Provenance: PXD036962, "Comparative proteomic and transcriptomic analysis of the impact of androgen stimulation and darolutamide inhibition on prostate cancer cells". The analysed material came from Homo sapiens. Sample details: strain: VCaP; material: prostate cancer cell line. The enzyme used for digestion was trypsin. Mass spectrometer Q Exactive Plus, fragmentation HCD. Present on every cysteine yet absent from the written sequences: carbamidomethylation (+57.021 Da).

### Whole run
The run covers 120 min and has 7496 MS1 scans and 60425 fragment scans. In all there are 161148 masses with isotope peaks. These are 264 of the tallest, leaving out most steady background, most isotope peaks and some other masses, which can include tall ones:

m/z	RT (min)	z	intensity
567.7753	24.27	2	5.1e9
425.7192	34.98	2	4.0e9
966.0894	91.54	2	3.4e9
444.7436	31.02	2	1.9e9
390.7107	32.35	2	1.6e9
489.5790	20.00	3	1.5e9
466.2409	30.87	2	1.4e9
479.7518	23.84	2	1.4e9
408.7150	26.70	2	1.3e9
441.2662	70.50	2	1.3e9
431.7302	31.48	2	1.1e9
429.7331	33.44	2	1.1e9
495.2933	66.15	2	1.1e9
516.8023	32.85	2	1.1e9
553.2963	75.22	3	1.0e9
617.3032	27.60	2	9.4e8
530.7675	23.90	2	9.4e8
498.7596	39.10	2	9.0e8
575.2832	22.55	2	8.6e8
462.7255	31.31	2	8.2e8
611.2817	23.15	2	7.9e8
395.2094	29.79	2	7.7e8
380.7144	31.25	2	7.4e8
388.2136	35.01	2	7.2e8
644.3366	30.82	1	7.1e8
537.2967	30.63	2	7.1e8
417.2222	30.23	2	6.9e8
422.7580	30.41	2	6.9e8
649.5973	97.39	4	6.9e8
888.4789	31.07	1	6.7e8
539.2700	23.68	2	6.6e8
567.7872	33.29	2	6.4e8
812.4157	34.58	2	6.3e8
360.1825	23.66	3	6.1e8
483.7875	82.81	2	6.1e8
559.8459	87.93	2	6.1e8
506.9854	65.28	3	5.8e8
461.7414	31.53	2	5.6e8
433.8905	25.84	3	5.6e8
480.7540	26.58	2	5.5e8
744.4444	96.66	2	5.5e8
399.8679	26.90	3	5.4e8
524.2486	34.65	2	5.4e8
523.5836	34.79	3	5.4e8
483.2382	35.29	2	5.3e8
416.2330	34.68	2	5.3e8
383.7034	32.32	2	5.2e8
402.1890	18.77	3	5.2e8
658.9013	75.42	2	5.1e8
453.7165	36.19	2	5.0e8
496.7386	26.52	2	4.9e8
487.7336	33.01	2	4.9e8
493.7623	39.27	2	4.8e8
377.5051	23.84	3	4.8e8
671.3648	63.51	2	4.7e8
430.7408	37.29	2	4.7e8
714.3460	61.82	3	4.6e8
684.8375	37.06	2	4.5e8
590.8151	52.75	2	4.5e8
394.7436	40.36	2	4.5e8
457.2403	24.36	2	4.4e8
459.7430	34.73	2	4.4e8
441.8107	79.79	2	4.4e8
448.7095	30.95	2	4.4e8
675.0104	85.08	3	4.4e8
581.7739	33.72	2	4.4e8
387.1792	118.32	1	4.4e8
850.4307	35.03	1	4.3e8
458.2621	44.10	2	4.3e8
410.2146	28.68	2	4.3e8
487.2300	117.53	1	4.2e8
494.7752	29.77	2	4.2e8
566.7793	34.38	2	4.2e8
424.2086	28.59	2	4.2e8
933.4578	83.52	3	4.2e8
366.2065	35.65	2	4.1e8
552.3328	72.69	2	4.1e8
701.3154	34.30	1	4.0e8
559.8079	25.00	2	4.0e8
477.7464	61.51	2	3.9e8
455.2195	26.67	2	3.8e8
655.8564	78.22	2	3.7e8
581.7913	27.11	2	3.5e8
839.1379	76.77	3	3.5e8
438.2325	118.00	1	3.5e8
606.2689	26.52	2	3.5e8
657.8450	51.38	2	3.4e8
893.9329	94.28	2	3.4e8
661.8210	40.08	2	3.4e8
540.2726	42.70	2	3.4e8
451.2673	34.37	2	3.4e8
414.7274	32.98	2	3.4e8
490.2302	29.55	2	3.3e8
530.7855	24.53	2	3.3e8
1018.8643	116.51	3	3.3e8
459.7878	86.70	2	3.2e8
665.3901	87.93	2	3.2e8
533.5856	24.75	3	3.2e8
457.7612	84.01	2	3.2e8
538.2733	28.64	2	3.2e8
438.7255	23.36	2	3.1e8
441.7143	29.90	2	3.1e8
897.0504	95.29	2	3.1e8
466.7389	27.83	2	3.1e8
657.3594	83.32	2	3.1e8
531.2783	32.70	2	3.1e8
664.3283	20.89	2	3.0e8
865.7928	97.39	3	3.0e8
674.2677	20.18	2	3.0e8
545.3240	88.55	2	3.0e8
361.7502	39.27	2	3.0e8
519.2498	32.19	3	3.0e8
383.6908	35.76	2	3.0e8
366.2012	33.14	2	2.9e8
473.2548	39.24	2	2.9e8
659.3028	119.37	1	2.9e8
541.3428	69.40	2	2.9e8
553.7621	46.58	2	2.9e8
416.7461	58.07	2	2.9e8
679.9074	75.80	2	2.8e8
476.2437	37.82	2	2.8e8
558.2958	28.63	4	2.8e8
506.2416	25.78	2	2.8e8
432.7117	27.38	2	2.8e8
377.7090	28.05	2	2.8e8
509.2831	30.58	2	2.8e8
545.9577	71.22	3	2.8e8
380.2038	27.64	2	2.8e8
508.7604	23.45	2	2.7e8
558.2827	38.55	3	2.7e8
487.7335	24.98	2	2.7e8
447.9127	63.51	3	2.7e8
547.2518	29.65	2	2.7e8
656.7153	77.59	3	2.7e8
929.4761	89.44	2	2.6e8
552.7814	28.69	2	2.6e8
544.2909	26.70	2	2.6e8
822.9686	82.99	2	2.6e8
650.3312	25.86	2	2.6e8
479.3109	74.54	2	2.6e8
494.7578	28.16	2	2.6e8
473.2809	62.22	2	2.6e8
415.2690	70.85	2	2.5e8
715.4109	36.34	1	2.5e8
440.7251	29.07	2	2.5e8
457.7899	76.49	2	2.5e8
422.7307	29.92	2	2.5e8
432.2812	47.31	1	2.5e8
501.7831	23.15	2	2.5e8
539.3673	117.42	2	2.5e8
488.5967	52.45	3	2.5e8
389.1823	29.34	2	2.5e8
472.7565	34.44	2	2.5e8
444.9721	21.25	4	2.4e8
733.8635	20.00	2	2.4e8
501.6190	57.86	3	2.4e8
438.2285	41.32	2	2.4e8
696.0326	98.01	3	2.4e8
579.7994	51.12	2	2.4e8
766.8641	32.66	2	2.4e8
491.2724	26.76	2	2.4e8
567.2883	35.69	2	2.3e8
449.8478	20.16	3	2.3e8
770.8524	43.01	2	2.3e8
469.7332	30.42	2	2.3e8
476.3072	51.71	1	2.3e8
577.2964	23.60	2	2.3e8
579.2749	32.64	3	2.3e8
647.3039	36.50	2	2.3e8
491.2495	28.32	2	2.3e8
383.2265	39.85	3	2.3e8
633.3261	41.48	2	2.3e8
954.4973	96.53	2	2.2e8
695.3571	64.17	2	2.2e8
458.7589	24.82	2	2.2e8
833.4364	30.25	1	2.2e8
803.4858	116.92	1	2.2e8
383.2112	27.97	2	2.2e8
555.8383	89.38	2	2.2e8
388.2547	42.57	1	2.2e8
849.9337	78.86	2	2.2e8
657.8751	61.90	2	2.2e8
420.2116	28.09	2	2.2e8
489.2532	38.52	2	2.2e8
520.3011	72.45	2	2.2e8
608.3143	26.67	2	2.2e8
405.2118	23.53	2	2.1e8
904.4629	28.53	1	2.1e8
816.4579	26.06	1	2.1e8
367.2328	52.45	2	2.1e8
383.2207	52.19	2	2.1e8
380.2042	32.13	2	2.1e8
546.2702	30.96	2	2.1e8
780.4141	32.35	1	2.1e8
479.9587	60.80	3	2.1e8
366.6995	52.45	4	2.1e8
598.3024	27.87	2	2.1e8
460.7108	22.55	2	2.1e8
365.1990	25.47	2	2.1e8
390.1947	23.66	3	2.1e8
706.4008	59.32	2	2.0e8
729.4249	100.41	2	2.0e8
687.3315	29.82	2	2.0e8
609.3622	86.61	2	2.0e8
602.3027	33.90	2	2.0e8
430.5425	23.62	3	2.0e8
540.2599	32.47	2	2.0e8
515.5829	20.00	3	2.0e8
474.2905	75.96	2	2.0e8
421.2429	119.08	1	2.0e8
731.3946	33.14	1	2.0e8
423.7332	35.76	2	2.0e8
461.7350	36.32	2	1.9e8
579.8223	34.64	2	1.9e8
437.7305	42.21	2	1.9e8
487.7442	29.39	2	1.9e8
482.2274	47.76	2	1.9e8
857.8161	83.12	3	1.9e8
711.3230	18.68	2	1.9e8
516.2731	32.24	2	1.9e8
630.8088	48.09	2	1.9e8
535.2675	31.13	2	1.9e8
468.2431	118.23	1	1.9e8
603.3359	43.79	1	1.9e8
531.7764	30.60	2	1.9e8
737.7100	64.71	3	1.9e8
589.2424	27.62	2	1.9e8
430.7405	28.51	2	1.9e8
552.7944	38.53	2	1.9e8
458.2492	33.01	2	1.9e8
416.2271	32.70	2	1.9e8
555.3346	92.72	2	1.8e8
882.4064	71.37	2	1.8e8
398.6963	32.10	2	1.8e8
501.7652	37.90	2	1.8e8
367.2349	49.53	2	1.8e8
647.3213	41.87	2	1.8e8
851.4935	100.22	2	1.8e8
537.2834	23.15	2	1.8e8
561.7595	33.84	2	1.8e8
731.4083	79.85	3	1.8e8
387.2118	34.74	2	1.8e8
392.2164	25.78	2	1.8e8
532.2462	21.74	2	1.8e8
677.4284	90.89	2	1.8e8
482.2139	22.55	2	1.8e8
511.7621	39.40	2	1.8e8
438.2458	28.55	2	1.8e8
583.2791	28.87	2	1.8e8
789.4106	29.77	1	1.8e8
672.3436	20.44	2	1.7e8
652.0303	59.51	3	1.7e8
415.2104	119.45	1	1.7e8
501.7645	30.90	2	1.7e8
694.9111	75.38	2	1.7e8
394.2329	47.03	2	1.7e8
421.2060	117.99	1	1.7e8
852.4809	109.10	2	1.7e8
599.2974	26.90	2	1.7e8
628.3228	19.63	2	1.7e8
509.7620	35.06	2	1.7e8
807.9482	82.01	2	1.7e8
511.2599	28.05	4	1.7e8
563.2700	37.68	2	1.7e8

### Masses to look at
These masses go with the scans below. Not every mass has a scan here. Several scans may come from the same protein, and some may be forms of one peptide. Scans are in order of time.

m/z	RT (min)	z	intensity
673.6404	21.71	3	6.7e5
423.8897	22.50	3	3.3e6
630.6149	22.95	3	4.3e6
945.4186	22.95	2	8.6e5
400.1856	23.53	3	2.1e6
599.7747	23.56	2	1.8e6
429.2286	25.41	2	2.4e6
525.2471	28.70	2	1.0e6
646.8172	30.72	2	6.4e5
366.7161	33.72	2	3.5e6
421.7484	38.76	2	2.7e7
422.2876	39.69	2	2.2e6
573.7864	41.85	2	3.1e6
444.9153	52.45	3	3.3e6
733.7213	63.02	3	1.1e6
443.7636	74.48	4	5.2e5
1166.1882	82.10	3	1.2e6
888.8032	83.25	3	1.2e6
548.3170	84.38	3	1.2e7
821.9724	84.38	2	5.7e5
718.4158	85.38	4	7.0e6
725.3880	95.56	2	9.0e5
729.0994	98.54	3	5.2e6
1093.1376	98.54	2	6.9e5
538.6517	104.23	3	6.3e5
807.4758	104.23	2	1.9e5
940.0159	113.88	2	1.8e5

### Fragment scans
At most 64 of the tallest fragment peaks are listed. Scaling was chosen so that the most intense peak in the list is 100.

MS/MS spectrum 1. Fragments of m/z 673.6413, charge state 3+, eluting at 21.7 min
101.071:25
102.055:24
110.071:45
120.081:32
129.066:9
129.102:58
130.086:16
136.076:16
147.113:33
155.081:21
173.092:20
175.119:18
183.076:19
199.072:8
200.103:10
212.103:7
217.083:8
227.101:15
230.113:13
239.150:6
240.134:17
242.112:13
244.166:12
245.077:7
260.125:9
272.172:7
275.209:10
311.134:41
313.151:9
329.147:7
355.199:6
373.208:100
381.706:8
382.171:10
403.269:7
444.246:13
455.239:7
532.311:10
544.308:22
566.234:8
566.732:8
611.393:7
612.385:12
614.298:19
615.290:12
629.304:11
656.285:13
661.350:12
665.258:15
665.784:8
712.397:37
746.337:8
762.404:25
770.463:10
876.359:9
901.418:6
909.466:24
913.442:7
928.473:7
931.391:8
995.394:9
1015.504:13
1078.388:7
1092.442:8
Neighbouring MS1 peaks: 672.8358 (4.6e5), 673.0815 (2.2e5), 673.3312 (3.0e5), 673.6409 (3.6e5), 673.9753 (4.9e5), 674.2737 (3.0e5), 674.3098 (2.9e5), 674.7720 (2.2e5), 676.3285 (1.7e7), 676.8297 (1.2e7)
Assignments:
- y1+, 147.11
- y2+, 275.21
- y3+, 403.27
- y4+, 532.31
- y5+, 661.35
- y6+, 762.40
- y6++, 381.71
- y7+, 909.47
- y7++, 455.24
- y12++, 746.34
- b3+, 329.15
- y1-H2O+, 129.10
- y1-NH3+, 130.09
- y15-NH3++, 901.42
- b2-H2O+, 183.08
- b3-H2O+, 311.13
- b4-H2O+, 382.17
- b8-H2O+, 876.36
- b10-H2O+, 1092.44
- a1+, 102.06
- a2+, 173.09
- Q immonium, 101.07
- H immonium, 110.07
- F immonium, 120.08
Rank 1: EAQAQHN[+0.9840]NSEFTEEQKK
Assignment confidence: 0.50
Could also be: EAQAQHNN[+0.9840]SEFTEEQKK (confidence 0.40)
Positional isomers that this scan does not fully resolve.

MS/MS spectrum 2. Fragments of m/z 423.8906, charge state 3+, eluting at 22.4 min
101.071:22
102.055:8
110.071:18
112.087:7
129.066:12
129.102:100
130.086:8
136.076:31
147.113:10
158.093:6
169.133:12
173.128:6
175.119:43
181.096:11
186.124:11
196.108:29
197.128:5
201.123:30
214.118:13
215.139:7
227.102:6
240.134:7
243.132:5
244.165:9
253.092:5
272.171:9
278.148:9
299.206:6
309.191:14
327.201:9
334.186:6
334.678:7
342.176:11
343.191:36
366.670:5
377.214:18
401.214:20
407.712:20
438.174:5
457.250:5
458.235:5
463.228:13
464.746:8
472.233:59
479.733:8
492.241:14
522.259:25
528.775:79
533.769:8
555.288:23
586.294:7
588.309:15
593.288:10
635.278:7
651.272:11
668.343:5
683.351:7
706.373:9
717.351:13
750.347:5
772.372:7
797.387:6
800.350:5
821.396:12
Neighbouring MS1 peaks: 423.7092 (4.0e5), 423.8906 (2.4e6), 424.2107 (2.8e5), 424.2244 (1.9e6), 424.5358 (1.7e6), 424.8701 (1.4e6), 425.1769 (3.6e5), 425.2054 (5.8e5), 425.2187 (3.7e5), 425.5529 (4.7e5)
Assignments:
- y1+, 175.12
- y3+, 401.21
- y5++, 343.19
- y6++, 407.71
- y7++, 472.23
- y8++, 528.78
- b2+, 214.12
- b3+, 327.20
- y1-NH3+, 158.09
- y5-NH3+, 668.34
- y5-H2O++, 334.19
- y5-NH3++, 334.68
- y6-NH3+, 797.39
- y7-H2O++, 463.23
- b2-H2O+, 196.11
- b3-H2O+, 309.19
- a2+, 186.12
- a3+, 299.21
- Q immonium, 101.07
- E immonium, 102.06
- R-NH3 immonium, 112.09
Rank 1: [+27.9949]-GKLEEQRPER
Assignment confidence: 0.80
Could also be: none of these (confidence 0.20)

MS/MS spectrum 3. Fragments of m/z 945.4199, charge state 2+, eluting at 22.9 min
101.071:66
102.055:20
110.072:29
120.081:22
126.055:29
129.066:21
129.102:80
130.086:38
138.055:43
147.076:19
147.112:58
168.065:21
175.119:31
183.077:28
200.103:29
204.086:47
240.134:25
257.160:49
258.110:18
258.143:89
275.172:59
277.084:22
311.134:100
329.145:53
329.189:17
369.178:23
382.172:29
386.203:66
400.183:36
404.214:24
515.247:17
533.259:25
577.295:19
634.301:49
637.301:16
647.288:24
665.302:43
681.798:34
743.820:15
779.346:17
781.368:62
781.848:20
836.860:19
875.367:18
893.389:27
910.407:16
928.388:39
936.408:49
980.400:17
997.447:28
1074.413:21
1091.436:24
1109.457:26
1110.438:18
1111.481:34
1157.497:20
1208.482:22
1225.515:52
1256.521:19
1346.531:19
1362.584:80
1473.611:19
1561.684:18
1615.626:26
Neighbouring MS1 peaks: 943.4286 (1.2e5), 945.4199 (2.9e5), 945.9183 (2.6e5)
Assignments:
- y1+, 147.11
- y2+, 275.17
- y3+, 404.21
- y4+, 533.26
- y5+, 634.30
- y6+, 781.37
- y7+, 910.41
- y8+, 997.45
- y9+, 1111.48
- y10+, 1225.52
- y11+, 1362.58
- y11++, 681.80
- y13+, 1561.68
- b3+, 329.15
- b4+, 400.18
- b6+, 665.30
- b7+, 779.35
- b8+, 893.39
- b9+, 980.40
- b10+, 1109.46
- b11+, 1256.52
- b13++, 743.82
- y1-H2O+, 129.10
- y1-NH3+, 130.09
- y2-H2O+, 257.16
- y2-NH3+, 258.14
- y3-H2O+, 386.20
- y4-H2O+, 515.25
- y12-NH3+, 1473.61
- y14-NH3++, 836.86
- b2-H2O+, 183.08
- b3-H2O+, 311.13
- b4-H2O+, 382.17
- b6-H2O+, 647.29
- b8-H2O+, 875.37
- b10-H2O+, 1091.44
- a1+, 102.06
- a6+, 637.30
- precursor-H2O++, 936.41
- int AQ, 200.10
- int EQ, 258.11
- Q immonium, 101.07
- H immonium, 110.07
- F immonium, 120.08
Rank 1: EAQAQHNNSEFTEEQK
Assignment confidence: 0.99

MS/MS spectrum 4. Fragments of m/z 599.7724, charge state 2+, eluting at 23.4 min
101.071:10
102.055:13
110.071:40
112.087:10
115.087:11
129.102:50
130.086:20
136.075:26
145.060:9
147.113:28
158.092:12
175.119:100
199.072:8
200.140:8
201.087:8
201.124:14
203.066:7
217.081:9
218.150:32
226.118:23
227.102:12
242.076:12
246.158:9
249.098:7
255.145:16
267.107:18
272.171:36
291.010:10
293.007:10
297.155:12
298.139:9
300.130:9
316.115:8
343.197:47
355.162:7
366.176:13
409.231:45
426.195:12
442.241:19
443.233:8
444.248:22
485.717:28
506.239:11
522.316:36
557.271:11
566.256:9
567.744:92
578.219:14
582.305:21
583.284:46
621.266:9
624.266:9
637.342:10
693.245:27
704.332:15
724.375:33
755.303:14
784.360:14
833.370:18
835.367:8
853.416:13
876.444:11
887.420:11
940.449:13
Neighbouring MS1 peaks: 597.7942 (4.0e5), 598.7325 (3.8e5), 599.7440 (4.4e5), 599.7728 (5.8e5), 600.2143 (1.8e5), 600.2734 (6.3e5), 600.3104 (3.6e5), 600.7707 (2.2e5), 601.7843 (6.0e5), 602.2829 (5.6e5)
Assignments:
- y1+, 147.11
- y2+, 218.15
- y4+, 444.25
- y6+, 704.33
- y7+, 833.37
- y8++, 485.72
- b3+, 366.18
- b5+, 624.27
- b6+, 755.30
- y1-H2O+, 129.10
- y1-NH3+, 130.09
- y2-H2O+, 200.14
- y5-H2O+, 557.27
- a2+, 201.12
- int PEA, 298.14
- E immonium, 102.06
- H immonium, 110.07
Rank 1: VEHEEMPEAK
Assignment confidence: 0.99

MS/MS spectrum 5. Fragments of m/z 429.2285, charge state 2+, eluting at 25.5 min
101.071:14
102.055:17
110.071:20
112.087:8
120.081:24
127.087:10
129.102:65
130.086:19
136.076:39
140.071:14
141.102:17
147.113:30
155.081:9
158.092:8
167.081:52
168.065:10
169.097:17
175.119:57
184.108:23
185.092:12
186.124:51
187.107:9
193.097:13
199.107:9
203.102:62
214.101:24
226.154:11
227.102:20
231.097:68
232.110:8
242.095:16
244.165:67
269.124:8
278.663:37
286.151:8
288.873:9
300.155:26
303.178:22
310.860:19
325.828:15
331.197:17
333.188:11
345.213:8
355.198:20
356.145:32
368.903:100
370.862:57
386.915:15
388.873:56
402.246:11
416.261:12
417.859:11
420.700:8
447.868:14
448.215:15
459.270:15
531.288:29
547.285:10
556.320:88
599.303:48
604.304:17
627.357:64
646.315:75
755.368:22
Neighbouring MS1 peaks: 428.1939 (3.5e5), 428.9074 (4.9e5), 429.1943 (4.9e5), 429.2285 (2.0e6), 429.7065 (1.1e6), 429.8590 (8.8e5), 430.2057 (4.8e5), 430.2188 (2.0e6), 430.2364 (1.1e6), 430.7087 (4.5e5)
Assignments:
- y1+, 175.12
- y3+, 402.25
- y4+, 459.27
- y5+, 556.32
- y5++, 278.66
- y6+, 627.36
- b2+, 231.10
- y1-NH3+, 158.09
- a2+, 203.10
- int PGN, 269.12
- E immonium, 102.06
- R-NH3 immonium, 112.09
Rank 1: TEAPGNLR
Assignment confidence: 0.99

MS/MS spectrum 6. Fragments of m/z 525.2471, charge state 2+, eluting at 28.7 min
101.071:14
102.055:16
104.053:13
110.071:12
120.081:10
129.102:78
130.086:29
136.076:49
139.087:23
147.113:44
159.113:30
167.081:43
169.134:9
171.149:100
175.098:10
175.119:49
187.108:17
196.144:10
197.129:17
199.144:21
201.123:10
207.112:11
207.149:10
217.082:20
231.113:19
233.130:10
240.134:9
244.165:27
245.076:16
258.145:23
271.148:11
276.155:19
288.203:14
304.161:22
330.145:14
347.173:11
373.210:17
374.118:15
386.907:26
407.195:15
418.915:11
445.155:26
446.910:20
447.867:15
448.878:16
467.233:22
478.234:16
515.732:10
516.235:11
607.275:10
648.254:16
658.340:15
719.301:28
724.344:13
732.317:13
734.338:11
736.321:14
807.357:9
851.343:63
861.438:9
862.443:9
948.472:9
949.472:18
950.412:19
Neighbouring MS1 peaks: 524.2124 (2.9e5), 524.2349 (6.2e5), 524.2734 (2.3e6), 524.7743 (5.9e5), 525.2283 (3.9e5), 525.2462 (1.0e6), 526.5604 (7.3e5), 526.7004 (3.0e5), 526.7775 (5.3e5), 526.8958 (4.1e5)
Assignments:
- y1+, 147.11
- y2+, 276.16
- y3+, 407.20
- y4+, 478.23
- y5+, 607.28
- y6+, 736.32
- y7+, 851.34
- y8+, 950.41
- b2+, 199.14
- y1-H2O+, 129.10
- y1-NH3+, 130.09
- y2-H2O+, 258.15
- a2+, 171.15
- precursor-H2O++, 516.24
- int DEE, 374.12
- int DEEA, 445.16
- E immonium, 102.06
- M immonium, 104.05
Rank 1: VVDEEAMEK
Assignment confidence: 0.99

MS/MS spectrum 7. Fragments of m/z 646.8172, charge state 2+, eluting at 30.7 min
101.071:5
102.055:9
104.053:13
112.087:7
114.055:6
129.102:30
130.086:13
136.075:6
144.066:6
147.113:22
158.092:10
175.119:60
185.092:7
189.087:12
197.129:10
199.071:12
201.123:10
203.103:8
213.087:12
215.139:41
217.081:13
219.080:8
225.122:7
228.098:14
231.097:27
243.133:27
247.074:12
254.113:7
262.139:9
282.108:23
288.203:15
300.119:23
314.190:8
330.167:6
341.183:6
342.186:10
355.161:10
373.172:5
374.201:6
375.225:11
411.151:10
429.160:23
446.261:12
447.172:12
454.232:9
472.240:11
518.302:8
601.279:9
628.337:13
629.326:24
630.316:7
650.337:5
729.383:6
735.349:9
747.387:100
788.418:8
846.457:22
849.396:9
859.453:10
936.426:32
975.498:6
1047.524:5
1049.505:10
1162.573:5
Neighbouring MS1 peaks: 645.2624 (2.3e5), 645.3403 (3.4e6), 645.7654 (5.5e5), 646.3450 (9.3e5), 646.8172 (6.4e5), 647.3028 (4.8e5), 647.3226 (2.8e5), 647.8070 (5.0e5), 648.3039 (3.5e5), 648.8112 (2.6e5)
Assignments:
- y1+, 147.11
- y3+, 375.23
- y6+, 650.34
- y7+, 747.39
- y7++, 374.20
- y8+, 846.46
- y9+, 975.50
- b2+, 217.08
- b4+, 447.17
- y1-H2O+, 129.10
- y1-NH3+, 130.09
- y7-H2O+, 729.38
- b2-H2O+, 199.07
- b3-H2O+, 300.12
- b4-H2O+, 429.16
- a2+, 189.09
- int TEV, 330.17
- int PSST, 373.17
- int PSSTV, 472.24
- int PSSTVE, 601.28
- E immonium, 102.06
Rank 1: DTTEVPSSTVEK
Assignment confidence: 0.99

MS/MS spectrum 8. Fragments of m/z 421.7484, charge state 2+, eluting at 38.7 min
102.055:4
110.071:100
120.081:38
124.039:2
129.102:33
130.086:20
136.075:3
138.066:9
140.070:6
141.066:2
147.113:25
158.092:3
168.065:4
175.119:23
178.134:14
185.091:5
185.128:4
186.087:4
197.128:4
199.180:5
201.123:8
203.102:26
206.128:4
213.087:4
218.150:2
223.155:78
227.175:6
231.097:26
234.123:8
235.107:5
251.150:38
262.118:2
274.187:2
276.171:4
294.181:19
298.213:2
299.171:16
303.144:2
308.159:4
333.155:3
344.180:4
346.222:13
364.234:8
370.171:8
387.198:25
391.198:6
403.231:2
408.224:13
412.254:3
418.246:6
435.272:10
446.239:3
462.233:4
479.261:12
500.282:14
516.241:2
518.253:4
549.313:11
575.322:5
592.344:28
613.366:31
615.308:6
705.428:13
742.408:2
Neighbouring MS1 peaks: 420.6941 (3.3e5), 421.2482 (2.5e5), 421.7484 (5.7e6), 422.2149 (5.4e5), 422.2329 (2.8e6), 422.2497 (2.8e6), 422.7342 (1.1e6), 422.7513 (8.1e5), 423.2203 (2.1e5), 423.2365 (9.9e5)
Assignments:
- y1+, 147.11
- y2+, 294.18
- y3+, 408.22
- y4+, 479.26
- y5+, 592.34
- y6+, 705.43
- b2+, 251.15
- b3+, 364.23
- b4+, 435.27
- b5+, 549.31
- y1-H2O+, 129.10
- y1-NH3+, 130.09
- y2-H2O+, 276.17
- y3-NH3+, 391.20
- y4-NH3+, 462.23
- y5-NH3+, 575.32
- b3-H2O+, 346.22
- a2+, 223.16
- int AN-CO, 158.09
- int LA, 185.13
- int AN, 186.09
- int IL-CO, 199.18
- int IL, 227.18
- int NF-CO, 234.12
- int NF, 262.12
- int ILA, 298.21
- int LAN, 299.17
- int ANF, 333.16
- int ILAN, 412.25
- int LANF, 446.24
- H immonium, 110.07
- F immonium, 120.08
Rank 1: HILANFK
Assignment confidence: 0.99

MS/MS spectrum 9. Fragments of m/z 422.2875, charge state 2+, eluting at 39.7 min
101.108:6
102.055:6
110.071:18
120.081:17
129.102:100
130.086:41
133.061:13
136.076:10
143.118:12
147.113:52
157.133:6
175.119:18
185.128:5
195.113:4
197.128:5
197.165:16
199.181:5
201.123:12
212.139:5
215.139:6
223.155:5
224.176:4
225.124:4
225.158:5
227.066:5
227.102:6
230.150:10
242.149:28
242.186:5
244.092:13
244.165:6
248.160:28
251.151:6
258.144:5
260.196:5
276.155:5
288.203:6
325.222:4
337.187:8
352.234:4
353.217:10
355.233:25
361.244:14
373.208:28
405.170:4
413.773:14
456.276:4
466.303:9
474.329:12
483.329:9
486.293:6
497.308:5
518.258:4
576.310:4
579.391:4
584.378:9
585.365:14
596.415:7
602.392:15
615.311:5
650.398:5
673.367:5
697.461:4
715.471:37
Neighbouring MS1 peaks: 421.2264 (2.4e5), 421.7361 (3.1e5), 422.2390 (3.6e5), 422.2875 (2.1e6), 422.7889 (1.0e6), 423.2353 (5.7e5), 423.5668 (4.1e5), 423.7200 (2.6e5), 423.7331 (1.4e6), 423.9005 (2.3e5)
Assignments:
- y1+, 147.11
- y2+, 248.16
- y3+, 361.24
- y4+, 474.33
- y5+, 602.39
- y6+, 715.47
- b2+, 242.19
- b4+, 483.33
- b5+, 596.42
- b6+, 697.46
- y1-H2O+, 129.10
- y1-NH3+, 130.09
- y2-H2O+, 230.15
- y5-H2O+, 584.38
- y5-NH3+, 585.37
- b2-H2O+, 224.18
- b2-NH3+, 225.16
- b3-H2O+, 352.23
- b3-NH3+, 353.22
- b4-NH3+, 466.30
- b5-NH3+, 579.39
- a1+, 101.11
- precursor-NH3++, 413.77
- int LT-H2O, 197.13
- int LT, 215.14
- int LQ, 242.15
- int LQL, 355.23
Rank 1: KLQLLTK
Assignment confidence: 0.99

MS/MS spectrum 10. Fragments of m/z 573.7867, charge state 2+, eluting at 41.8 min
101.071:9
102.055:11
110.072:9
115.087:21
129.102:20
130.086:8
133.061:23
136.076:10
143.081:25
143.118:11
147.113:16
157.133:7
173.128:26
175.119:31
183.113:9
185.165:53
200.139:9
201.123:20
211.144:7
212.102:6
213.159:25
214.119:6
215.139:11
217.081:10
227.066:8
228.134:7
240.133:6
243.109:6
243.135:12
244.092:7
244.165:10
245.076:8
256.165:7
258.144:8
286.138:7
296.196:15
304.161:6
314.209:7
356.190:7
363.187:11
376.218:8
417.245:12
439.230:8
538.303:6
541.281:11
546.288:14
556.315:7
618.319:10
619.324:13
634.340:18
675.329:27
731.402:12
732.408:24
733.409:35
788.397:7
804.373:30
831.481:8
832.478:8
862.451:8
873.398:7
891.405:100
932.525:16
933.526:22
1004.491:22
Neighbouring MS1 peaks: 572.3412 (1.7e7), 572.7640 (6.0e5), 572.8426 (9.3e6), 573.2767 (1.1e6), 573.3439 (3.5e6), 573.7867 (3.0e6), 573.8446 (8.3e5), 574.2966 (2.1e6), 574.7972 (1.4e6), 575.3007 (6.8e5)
Assignments:
- y1+, 175.12
- y2+, 304.16
- y3+, 417.25
- y4+, 546.29
- y5+, 675.33
- y6+, 804.37
- y7+, 891.41
- y8+, 1004.49
- b2+, 143.08
- b3+, 256.17
- y7-H2O+, 873.40
- a2+, 115.09
- E immonium, 102.06
Rank 1: AALSEEELER
Assignment confidence: 0.99
Likely interfering peptide: VLTVINQTQK/2 at m/z 572.34, with y1+ 147.11, b2+ 213.16, b3+ 314.21, y3+ 376.22, y5+ 618.32, y6+ 731.40

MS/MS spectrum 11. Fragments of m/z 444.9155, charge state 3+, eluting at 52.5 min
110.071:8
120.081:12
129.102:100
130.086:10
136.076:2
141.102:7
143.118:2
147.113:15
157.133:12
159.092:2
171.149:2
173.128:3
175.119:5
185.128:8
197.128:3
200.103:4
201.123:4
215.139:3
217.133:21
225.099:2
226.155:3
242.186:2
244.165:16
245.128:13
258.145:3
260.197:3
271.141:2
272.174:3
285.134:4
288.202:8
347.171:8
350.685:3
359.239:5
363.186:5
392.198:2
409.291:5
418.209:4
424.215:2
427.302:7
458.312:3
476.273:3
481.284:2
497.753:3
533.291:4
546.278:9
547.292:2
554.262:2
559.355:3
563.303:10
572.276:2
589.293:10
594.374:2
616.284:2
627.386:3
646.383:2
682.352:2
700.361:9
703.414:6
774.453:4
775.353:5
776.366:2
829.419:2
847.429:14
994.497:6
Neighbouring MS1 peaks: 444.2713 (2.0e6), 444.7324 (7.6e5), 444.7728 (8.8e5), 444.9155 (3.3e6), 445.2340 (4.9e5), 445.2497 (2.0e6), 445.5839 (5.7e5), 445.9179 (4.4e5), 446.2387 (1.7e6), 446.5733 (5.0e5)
Assignments:
- y1+, 175.12
- y2+, 288.20
- y8+, 994.50
- y8++, 497.75
- y9++, 546.28
- b2+, 242.19
- F immonium, 120.08
Rank 1: KLPM[+15.9949]PSLFDIR
Assignment confidence: 0.50
Could also be: none of these (confidence 0.50)

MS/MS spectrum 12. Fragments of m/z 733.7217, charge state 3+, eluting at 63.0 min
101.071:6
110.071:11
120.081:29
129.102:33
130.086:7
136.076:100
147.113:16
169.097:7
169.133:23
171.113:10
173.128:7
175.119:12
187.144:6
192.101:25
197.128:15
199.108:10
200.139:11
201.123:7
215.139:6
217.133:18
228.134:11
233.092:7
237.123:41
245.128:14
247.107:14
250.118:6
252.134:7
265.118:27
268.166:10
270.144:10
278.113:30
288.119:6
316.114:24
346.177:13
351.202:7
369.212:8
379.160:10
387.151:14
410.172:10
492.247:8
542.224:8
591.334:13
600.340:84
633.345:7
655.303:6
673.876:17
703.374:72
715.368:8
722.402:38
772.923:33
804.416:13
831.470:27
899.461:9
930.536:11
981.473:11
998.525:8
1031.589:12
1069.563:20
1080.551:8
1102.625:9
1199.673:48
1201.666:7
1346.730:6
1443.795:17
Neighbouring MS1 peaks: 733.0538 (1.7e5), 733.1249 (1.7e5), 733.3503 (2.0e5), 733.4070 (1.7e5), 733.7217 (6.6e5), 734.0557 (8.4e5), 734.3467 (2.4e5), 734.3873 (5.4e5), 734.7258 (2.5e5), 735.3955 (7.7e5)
Assignments:
- y1+, 175.12
- y7+, 703.37
- y8+, 831.47
- y9+, 930.54
- y10+, 1031.59
- y11+, 1102.63
- y12+, 1199.67
- y12++, 600.34
- y13+, 1346.73
- y13++, 673.88
- y14+, 1443.80
- y14++, 722.40
- y15++, 772.92
- b2+, 265.12
- b4+, 542.22
- b5+, 655.30
- y12-H2O++, 591.33
- b2-H2O+, 247.11
- b3-H2O+, 410.17
- a2+, 237.12
- int PA, 169.10
- int TP-CO, 171.11
- int TV-CO, 173.13
- int IT-CO, 187.14
- int IT-H2O, 197.13
- int TP, 199.11
- int NI-CO, 200.14
- int TV, 201.12
- int IT, 215.14
- int PF-CO, 217.13
- int NI, 228.13
- int PF, 245.13
- int YN-CO, 250.12
- int PAT-H2O, 252.13
- int PAT, 270.14
- int YN, 278.11
- int TPF, 346.18
- int PATV, 369.21
- int TYN, 379.16
- int TYNI, 492.25
- F immonium, 120.08
- Y immonium, 136.08
Rank 1: YTYNITPFPATVKPTSVSGR
Assignment confidence: 0.99

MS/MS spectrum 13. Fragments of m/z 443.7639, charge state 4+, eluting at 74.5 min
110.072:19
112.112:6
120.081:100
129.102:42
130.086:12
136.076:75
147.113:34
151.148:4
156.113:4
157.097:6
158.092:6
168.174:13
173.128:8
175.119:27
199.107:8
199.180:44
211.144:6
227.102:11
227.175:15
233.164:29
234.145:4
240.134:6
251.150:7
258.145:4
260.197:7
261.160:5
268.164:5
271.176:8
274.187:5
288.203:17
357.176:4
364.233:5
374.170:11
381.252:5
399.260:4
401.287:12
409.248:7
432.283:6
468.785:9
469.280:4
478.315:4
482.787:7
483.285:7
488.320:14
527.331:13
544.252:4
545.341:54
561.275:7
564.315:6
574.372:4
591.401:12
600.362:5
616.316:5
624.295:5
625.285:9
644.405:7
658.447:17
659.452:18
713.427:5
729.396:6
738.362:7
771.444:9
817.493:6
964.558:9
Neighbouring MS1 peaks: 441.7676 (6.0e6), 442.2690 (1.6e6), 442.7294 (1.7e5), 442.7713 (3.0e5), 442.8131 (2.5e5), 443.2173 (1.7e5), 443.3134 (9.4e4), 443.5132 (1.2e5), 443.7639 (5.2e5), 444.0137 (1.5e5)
Assignments:
- y1+, 175.12
- y2+, 288.20
- y3+, 401.29
- y4+, 488.32
- y5+, 545.34
- y6+, 644.41
- b4+, 478.32
- b5+, 591.40
- b7+, 817.49
- b7++, 409.25
- b8+, 964.56
- b8++, 482.79
- b9++, 564.32
- y1-NH3+, 158.09
- y2-NH3+, 271.18
- y5-H2O+, 527.33
- b2-NH3+, 211.14
- b5-NH3+, 574.37
- int VG-CO, 129.10
- int VG, 157.10
- int PE-CO, 199.11
- int IL-CO, 199.18
- int PE, 227.10
- int IL, 227.18
- int GSI-H2O, 240.13
- int LH, 251.15
- int GSI, 258.15
- int LHI, 364.23
- int PEF, 374.17
- H immonium, 110.07
- F immonium, 120.08
- Y immonium, 136.08
- b8++ 13C, 483.29
Rank 1: KVLHIPEFYVGSILR via the M+1 peak
Assignment confidence: 0.99

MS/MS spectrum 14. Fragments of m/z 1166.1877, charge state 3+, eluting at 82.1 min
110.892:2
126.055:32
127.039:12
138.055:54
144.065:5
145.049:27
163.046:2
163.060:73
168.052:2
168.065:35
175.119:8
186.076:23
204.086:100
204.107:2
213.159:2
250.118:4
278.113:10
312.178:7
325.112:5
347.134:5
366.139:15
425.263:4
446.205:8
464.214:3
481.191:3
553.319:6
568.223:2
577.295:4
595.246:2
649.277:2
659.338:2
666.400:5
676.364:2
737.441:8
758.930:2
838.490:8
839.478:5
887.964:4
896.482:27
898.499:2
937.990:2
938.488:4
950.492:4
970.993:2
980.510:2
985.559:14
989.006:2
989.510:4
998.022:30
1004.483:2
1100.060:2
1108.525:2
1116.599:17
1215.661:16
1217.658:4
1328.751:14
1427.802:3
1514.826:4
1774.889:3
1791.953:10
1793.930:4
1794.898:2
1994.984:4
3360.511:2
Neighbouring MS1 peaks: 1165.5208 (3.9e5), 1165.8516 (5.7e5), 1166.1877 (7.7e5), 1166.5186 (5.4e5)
Assignments:
- y1+, 175.12
- y2+, 312.18
- y3+, 425.26
- y4+, 553.32
- y5+, 666.40
- y6+, 737.44
- y7+, 838.49
- y8+, 985.56
- y9+, 1116.60
- y10+, 1215.66
- y11+, 1328.75
- y12+, 1427.80
- b2+, 278.11
- b4+, 464.21
- b5+, 577.30
- b6+, 676.36
- b3-H2O+, 347.13
- b4-H2O+, 446.21
- b6-NH3+, 659.34
- a2+, 250.12
- HexNAc fragment, 138.06
- HexNAc fragment, 144.07
- HexNAc-2H2O, 168.07
- HexNAc-H2O, 186.08
- HexNAc, 204.09
- HexHexNAc, 366.14
- Y0++, 896.48
- Y1++, 998.02
- Y0+, 1791.95
- int VI, 213.16
Rank 1: N[+1702.5813]YSVIVMFTALQLHR via the M+2 peak
Assignment confidence: 0.90

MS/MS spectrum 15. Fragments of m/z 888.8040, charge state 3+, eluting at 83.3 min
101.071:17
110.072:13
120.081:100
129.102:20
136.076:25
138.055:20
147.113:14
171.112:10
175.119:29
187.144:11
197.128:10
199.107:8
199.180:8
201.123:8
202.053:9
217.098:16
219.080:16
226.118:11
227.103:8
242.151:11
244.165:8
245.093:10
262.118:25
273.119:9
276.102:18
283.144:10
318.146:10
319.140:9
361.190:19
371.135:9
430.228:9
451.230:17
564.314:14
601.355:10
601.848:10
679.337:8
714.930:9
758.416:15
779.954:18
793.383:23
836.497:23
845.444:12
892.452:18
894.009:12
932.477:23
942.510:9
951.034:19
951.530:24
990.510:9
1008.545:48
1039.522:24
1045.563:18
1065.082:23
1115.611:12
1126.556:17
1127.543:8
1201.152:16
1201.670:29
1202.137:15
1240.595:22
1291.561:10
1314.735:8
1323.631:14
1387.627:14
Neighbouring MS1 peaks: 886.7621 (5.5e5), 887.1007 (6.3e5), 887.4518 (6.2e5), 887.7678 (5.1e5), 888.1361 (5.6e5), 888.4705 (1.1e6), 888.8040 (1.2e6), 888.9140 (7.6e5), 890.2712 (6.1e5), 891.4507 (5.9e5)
Assignments: nothing assigned
Rank 1: no peptide assigned

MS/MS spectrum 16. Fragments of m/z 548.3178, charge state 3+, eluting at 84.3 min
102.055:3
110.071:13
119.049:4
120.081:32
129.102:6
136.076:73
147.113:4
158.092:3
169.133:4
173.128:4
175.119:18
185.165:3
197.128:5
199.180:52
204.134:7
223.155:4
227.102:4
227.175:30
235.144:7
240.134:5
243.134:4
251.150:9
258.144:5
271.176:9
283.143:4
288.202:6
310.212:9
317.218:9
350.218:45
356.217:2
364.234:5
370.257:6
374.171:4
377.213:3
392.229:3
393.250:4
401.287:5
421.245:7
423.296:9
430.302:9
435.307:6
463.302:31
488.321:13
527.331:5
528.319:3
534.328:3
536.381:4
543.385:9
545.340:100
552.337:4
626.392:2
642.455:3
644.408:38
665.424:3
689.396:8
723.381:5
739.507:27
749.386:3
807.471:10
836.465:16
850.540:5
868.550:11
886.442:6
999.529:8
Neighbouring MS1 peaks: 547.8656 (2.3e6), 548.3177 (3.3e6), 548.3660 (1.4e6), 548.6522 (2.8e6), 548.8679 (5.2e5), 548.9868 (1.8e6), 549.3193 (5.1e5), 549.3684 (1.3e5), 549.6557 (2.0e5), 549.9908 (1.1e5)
Assignments:
- y1+, 175.12
- y2+, 288.20
- y3+, 401.29
- y4+, 488.32
- y5+, 545.34
- y6+, 644.41
- y7+, 807.47
- b3+, 350.22
- b4+, 463.30
- b6+, 689.40
- b7+, 836.47
- b8+, 999.53
- y1-NH3+, 158.09
- y2-NH3+, 271.18
- y5-H2O+, 527.33
- y6-H2O+, 626.39
- a2+, 185.17
- a4+, 435.31
- int LH-CO, 223.16
- int PE, 227.10
- int GSI-H2O, 240.13
- int LH, 251.15
- int GSI, 258.14
- int LHI, 364.23
- int PEF, 374.17
- E immonium, 102.06
- H immonium, 110.07
- F immonium, 120.08
- Y immonium, 136.08
Rank 1: VLHIPEFYVGSILR
Assignment confidence: 0.99
Likely interfering peptide: LLEPVLLLGK/2 at m/z 547.86, with y1+ 147.11, y2+ 204.13, b2+ 227.18, y3+ 317.22, b3+ 356.22, y4+ 430.30, y5+ 543.39, b5+ 552.34, y6+ 642.46, b6+ 665.42, y7+ 739.51, y8+ 868.55

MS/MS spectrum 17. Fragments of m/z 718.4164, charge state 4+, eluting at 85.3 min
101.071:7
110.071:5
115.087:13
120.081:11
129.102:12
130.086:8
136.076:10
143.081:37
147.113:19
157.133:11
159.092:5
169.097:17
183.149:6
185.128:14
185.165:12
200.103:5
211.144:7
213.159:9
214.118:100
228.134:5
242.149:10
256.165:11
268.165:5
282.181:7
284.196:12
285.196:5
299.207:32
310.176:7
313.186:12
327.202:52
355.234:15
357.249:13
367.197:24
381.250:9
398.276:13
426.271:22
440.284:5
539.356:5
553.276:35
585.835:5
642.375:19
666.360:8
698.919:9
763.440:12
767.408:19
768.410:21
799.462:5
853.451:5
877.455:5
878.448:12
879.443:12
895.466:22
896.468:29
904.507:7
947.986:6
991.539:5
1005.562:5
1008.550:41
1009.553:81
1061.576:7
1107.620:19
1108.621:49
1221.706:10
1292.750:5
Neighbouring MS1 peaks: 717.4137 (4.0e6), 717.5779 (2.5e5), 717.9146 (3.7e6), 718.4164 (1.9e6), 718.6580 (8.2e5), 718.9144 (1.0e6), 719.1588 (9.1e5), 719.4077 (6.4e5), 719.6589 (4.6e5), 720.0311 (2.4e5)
Assignments: nothing assigned
Rank 1: no confident match
A peptide near this m/z would explain some peaks: AAALVLQTIWGYK/2 at m/z 717.41, with b2+ 143.08, y1+ 147.11, b3+ 214.12, y2+ 310.18, b4+ 327.20, y3+ 367.20, b5+ 426.27, b6+ 539.36, y4+ 553.28, y5+ 666.36, y6+ 767.41, y7+ 895.47, y8+ 1008.55, y9+ 1107.62

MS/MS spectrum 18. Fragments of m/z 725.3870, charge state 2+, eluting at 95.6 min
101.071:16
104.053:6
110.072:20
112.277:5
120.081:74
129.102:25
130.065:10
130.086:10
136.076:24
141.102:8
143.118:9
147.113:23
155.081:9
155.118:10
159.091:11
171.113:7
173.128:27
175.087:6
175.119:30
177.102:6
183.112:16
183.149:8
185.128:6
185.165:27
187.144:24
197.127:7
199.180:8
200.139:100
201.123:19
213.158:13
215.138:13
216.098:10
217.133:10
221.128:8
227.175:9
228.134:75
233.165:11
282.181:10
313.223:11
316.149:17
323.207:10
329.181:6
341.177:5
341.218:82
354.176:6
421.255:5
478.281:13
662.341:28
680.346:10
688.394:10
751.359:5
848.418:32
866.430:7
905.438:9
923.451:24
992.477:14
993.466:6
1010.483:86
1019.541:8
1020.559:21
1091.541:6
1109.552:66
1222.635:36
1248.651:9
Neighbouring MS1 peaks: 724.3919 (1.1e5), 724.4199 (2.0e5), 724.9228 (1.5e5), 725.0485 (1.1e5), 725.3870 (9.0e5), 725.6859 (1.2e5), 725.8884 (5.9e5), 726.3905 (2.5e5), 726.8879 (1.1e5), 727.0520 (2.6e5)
Assignments:
- y1+, 175.12
- y3+, 421.26
- y4+, 478.28
- y5+, 680.35
- y6+, 866.43
- y7+, 923.45
- y8+, 1010.48
- y9+, 1109.55
- y10+, 1222.64
- b2+, 228.13
- b3+, 341.22
- y8-H2O+, 992.48
- y9-H2O+, 1091.54
- b3-H2O+, 323.21
- a2+, 200.14
- a3+, 313.22
- int LV-CO, 185.17
- int LL-CO, 199.18
- int LV, 213.16
- int LL, 227.18
- F immonium, 120.08
- W immonium, 159.09
Rank 1: NLLVSGWW[+15.9949]GFVR
Assignment confidence: 0.70
Could also be: none of these (confidence 0.30)

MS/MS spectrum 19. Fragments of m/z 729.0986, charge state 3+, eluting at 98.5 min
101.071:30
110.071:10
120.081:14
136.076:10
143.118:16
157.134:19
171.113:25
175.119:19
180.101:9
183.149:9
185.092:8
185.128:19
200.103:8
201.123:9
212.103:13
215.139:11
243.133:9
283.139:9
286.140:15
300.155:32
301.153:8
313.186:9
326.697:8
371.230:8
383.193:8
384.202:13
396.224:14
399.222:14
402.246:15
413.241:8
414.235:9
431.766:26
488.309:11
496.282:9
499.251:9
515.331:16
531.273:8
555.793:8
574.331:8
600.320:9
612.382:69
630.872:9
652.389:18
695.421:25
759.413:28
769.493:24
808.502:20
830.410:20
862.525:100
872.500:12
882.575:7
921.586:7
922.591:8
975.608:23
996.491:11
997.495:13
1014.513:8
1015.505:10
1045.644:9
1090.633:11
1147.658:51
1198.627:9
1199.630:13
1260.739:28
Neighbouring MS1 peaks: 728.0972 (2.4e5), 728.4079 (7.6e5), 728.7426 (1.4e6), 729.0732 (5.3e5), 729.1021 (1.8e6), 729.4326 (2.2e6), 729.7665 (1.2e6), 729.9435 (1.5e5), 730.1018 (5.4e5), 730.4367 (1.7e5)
Assignments:
- y1+, 175.12
- y3+, 402.25
- y4+, 515.33
- y5+, 652.39
- y5++, 326.70
- y7+, 862.53
- y7++, 431.77
- y8+, 975.61
- y8++, 488.31
- y9+, 1090.63
- y10+, 1147.66
- y10++, 574.33
- y11+, 1260.74
- y11++, 630.87
- b2+, 185.13
- b3+, 313.19
- b4+, 414.24
- b4-H2O+, 396.22
- a2+, 157.13
- int AQ, 200.10
- int TL, 215.14
- int LE, 243.13
- int LGD, 286.14
- int GDIP, 383.19
- int GLEV, 399.22
- Q immonium, 101.07
- H immonium, 110.07
Rank 1: LAQTLGLEVLGDIPLHLNIR
Assignment confidence: 0.99
Likely interfering peptide: VAELYLPLLSIAR/2 at m/z 729.44, with b2+ 171.11, b3+ 300.16, b4+ 413.24, y7+ 769.49, y8+ 882.58, y9+ 1045.64

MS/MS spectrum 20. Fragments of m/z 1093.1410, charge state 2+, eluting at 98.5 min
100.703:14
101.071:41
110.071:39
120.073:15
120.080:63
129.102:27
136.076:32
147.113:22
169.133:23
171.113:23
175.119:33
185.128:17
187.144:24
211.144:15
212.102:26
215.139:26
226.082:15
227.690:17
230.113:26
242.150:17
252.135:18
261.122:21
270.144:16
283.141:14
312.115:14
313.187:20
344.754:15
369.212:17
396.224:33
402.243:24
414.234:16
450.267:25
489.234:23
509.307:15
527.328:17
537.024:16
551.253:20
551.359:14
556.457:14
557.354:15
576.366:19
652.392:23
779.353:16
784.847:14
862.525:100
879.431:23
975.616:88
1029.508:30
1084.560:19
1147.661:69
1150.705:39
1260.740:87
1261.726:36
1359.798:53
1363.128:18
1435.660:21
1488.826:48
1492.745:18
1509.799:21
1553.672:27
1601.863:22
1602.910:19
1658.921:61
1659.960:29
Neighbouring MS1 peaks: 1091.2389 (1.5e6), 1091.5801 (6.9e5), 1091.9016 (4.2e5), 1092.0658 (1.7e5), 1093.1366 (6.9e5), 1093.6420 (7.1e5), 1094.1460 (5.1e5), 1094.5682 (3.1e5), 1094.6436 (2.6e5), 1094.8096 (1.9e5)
The same neutral mass as scan 19, at another charge and at about the same time. Shared peaks include scan 19's b4+, y1+, y3+, y5+, y7+, y8+, y10+ and y11+.
Assignments:
- y1+, 175.12
- y3+, 402.24
- y5+, 652.39
- y7+, 862.53
- y8+, 975.62
- y10+, 1147.66
- y11+, 1260.74
- y12+, 1359.80
- y13+, 1488.83
- b2+, 185.13
- b3+, 313.19
- b4+, 414.23
- b5+, 527.33
- b4-H2O+, 396.22
- b5-H2O+, 509.31
- Q immonium, 101.07
- H immonium, 110.07
Rank 1: LAQTLGLEVLGDIPLHLNIR
Assignment confidence: 0.99

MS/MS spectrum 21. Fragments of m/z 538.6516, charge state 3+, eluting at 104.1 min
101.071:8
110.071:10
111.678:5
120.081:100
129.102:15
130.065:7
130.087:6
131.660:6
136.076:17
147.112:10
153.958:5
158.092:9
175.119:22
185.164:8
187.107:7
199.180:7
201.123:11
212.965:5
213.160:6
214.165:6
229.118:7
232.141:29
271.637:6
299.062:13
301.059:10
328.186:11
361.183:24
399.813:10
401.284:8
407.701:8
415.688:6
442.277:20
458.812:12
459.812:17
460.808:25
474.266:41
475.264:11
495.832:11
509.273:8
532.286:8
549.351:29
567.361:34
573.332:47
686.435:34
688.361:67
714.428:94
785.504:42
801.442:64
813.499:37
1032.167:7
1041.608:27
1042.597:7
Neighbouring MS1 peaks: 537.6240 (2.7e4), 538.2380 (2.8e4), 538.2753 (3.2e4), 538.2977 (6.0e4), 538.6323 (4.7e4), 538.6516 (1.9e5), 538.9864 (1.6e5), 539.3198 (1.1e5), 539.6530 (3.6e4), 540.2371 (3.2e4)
Assignments:
- y1+, 175.12
- y2+, 232.14
- y3+, 361.18
- y4+, 474.27
- y5+, 573.33
- y6+, 688.36
- y7+, 801.44
- b5+, 567.36
- b6+, 714.43
- b7+, 813.50
- b9+, 1041.61
- y1-NH3+, 158.09
- b5-H2O+, 549.35
- a6+, 686.44
- a7+, 785.50
- int VL-CO, 185.16
- int LS, 201.12
- int VL, 213.16
- int LD, 229.12
- int VLD, 328.19
- F immonium, 120.08
Rank 1: RLPLSFVLDVLEGR
Assignment confidence: 0.99

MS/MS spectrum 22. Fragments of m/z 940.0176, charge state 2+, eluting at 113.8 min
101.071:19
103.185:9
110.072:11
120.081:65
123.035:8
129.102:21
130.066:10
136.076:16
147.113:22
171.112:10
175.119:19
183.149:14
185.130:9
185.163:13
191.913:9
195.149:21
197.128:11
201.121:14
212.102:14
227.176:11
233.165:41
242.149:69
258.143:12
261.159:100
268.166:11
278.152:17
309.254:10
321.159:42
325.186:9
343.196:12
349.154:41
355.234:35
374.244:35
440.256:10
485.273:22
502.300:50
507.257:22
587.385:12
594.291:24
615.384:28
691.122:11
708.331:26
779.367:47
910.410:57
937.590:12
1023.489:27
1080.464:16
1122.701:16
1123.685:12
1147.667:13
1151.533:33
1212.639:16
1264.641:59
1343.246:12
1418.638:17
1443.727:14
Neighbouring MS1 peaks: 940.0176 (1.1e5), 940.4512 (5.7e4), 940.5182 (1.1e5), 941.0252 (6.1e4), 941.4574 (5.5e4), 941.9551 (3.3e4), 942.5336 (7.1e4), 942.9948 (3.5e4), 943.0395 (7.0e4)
Assignments:
- y1+, 147.11
- y2+, 278.15
- y4+, 507.26
- y5+, 594.29
- y6+, 708.33
- y7+, 779.37
- y8+, 910.41
- y9+, 1023.49
- y11+, 1264.64
- b2+, 261.16
- b3+, 374.24
- b4+, 502.30
- b5+, 615.38
- y1-H2O+, 129.10
- b4-NH3+, 485.27
- a2+, 233.17
- a5+, 587.39
- int LI, 227.18
- int IQ, 242.15
- int LIQ, 355.23
- Q immonium, 101.07
- F immonium, 120.08
Rank 1: FLIQILQLMANSTQMK
Assignment confidence: 0.99

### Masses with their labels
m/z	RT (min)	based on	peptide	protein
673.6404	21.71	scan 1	EAQAQHN[+0.9840]NSEFTEEQKK (site uncertain)	AIDA
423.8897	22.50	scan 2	[+27.9949]-GKLEEQRPER (uncertain)	TPT1, if the peptide is right
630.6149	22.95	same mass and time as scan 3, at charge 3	EAQAQHNNSEFTEEQK	AIDA
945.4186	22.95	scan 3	EAQAQHNNSEFTEEQK	AIDA
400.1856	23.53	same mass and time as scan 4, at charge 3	VEHEEMPEAK	C17orf75
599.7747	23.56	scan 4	VEHEEMPEAK	C17orf75
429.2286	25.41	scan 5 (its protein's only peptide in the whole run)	TEAPGNLR	WDR59 (rests on one peptide)
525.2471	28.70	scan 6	VVDEEAMEK	JMJD7 (or a close relative)
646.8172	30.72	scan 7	DTTEVPSSTVEK	TRIM24
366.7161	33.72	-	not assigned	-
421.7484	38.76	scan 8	HILANFK	TPT1 (or a close relative)
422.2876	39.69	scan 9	KLQLLTK	AIDA
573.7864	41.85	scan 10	AALSEEELER	EIF4G3
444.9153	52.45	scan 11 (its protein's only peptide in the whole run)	KLPM[+15.9949]PSLFDIR (uncertain)	IQCA1L, if the peptide is right (rests on one peptide)
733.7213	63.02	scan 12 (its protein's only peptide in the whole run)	YTYNITPFPATVKPTSVSGR	TBC1D30 (rests on one peptide)
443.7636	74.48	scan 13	KVLHIPEFYVGSILR via the M+1 peak	MRPL19
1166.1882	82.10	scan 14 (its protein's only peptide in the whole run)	N[+1702.5813]YSVIVMFTALQLHR via the M+2 peak	MAGT1 (rests on one peptide)
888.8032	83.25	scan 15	not assigned	-
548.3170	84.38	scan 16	VLHIPEFYVGSILR	MRPL19
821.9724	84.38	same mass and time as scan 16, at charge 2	VLHIPEFYVGSILR	MRPL19
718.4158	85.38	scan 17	not assigned	-
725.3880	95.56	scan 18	NLLVSGWW[+15.9949]GFVR (uncertain)	LBR, if the peptide is right
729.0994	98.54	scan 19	LAQTLGLEVLGDIPLHLNIR	NUBPL
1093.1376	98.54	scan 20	LAQTLGLEVLGDIPLHLNIR	NUBPL
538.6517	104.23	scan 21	RLPLSFVLDVLEGR	JMJD7 (or a close relative)
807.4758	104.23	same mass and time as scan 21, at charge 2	RLPLSFVLDVLEGR	JMJD7 (or a close relative)
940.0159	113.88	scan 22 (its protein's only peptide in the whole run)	FLIQILQLMANSTQMK	NAA40 (rests on one peptide)

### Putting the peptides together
- Scans 1, 3 and 9: 3 peptides of Axin interactor, dorsalization-associated protein (AIDA, Q96BJ3). These scans cover residues 45-61 and 286-292 of its 306 residues.
- Scans 6 and 21: 2 peptides of Bifunctional peptidase and (3S)-lysyl hydroxylase JMJD7 (JMJD7, P0C870). These scans cover residues 106-119 and 226-234 of its 316 residues. Each could also come from a close relative.
- Scans 13 and 16: 2 peptides of Large ribosomal subunit protein bL19m (MRPL19, P49406). These scans cover residues 104-118 of its 292 residues.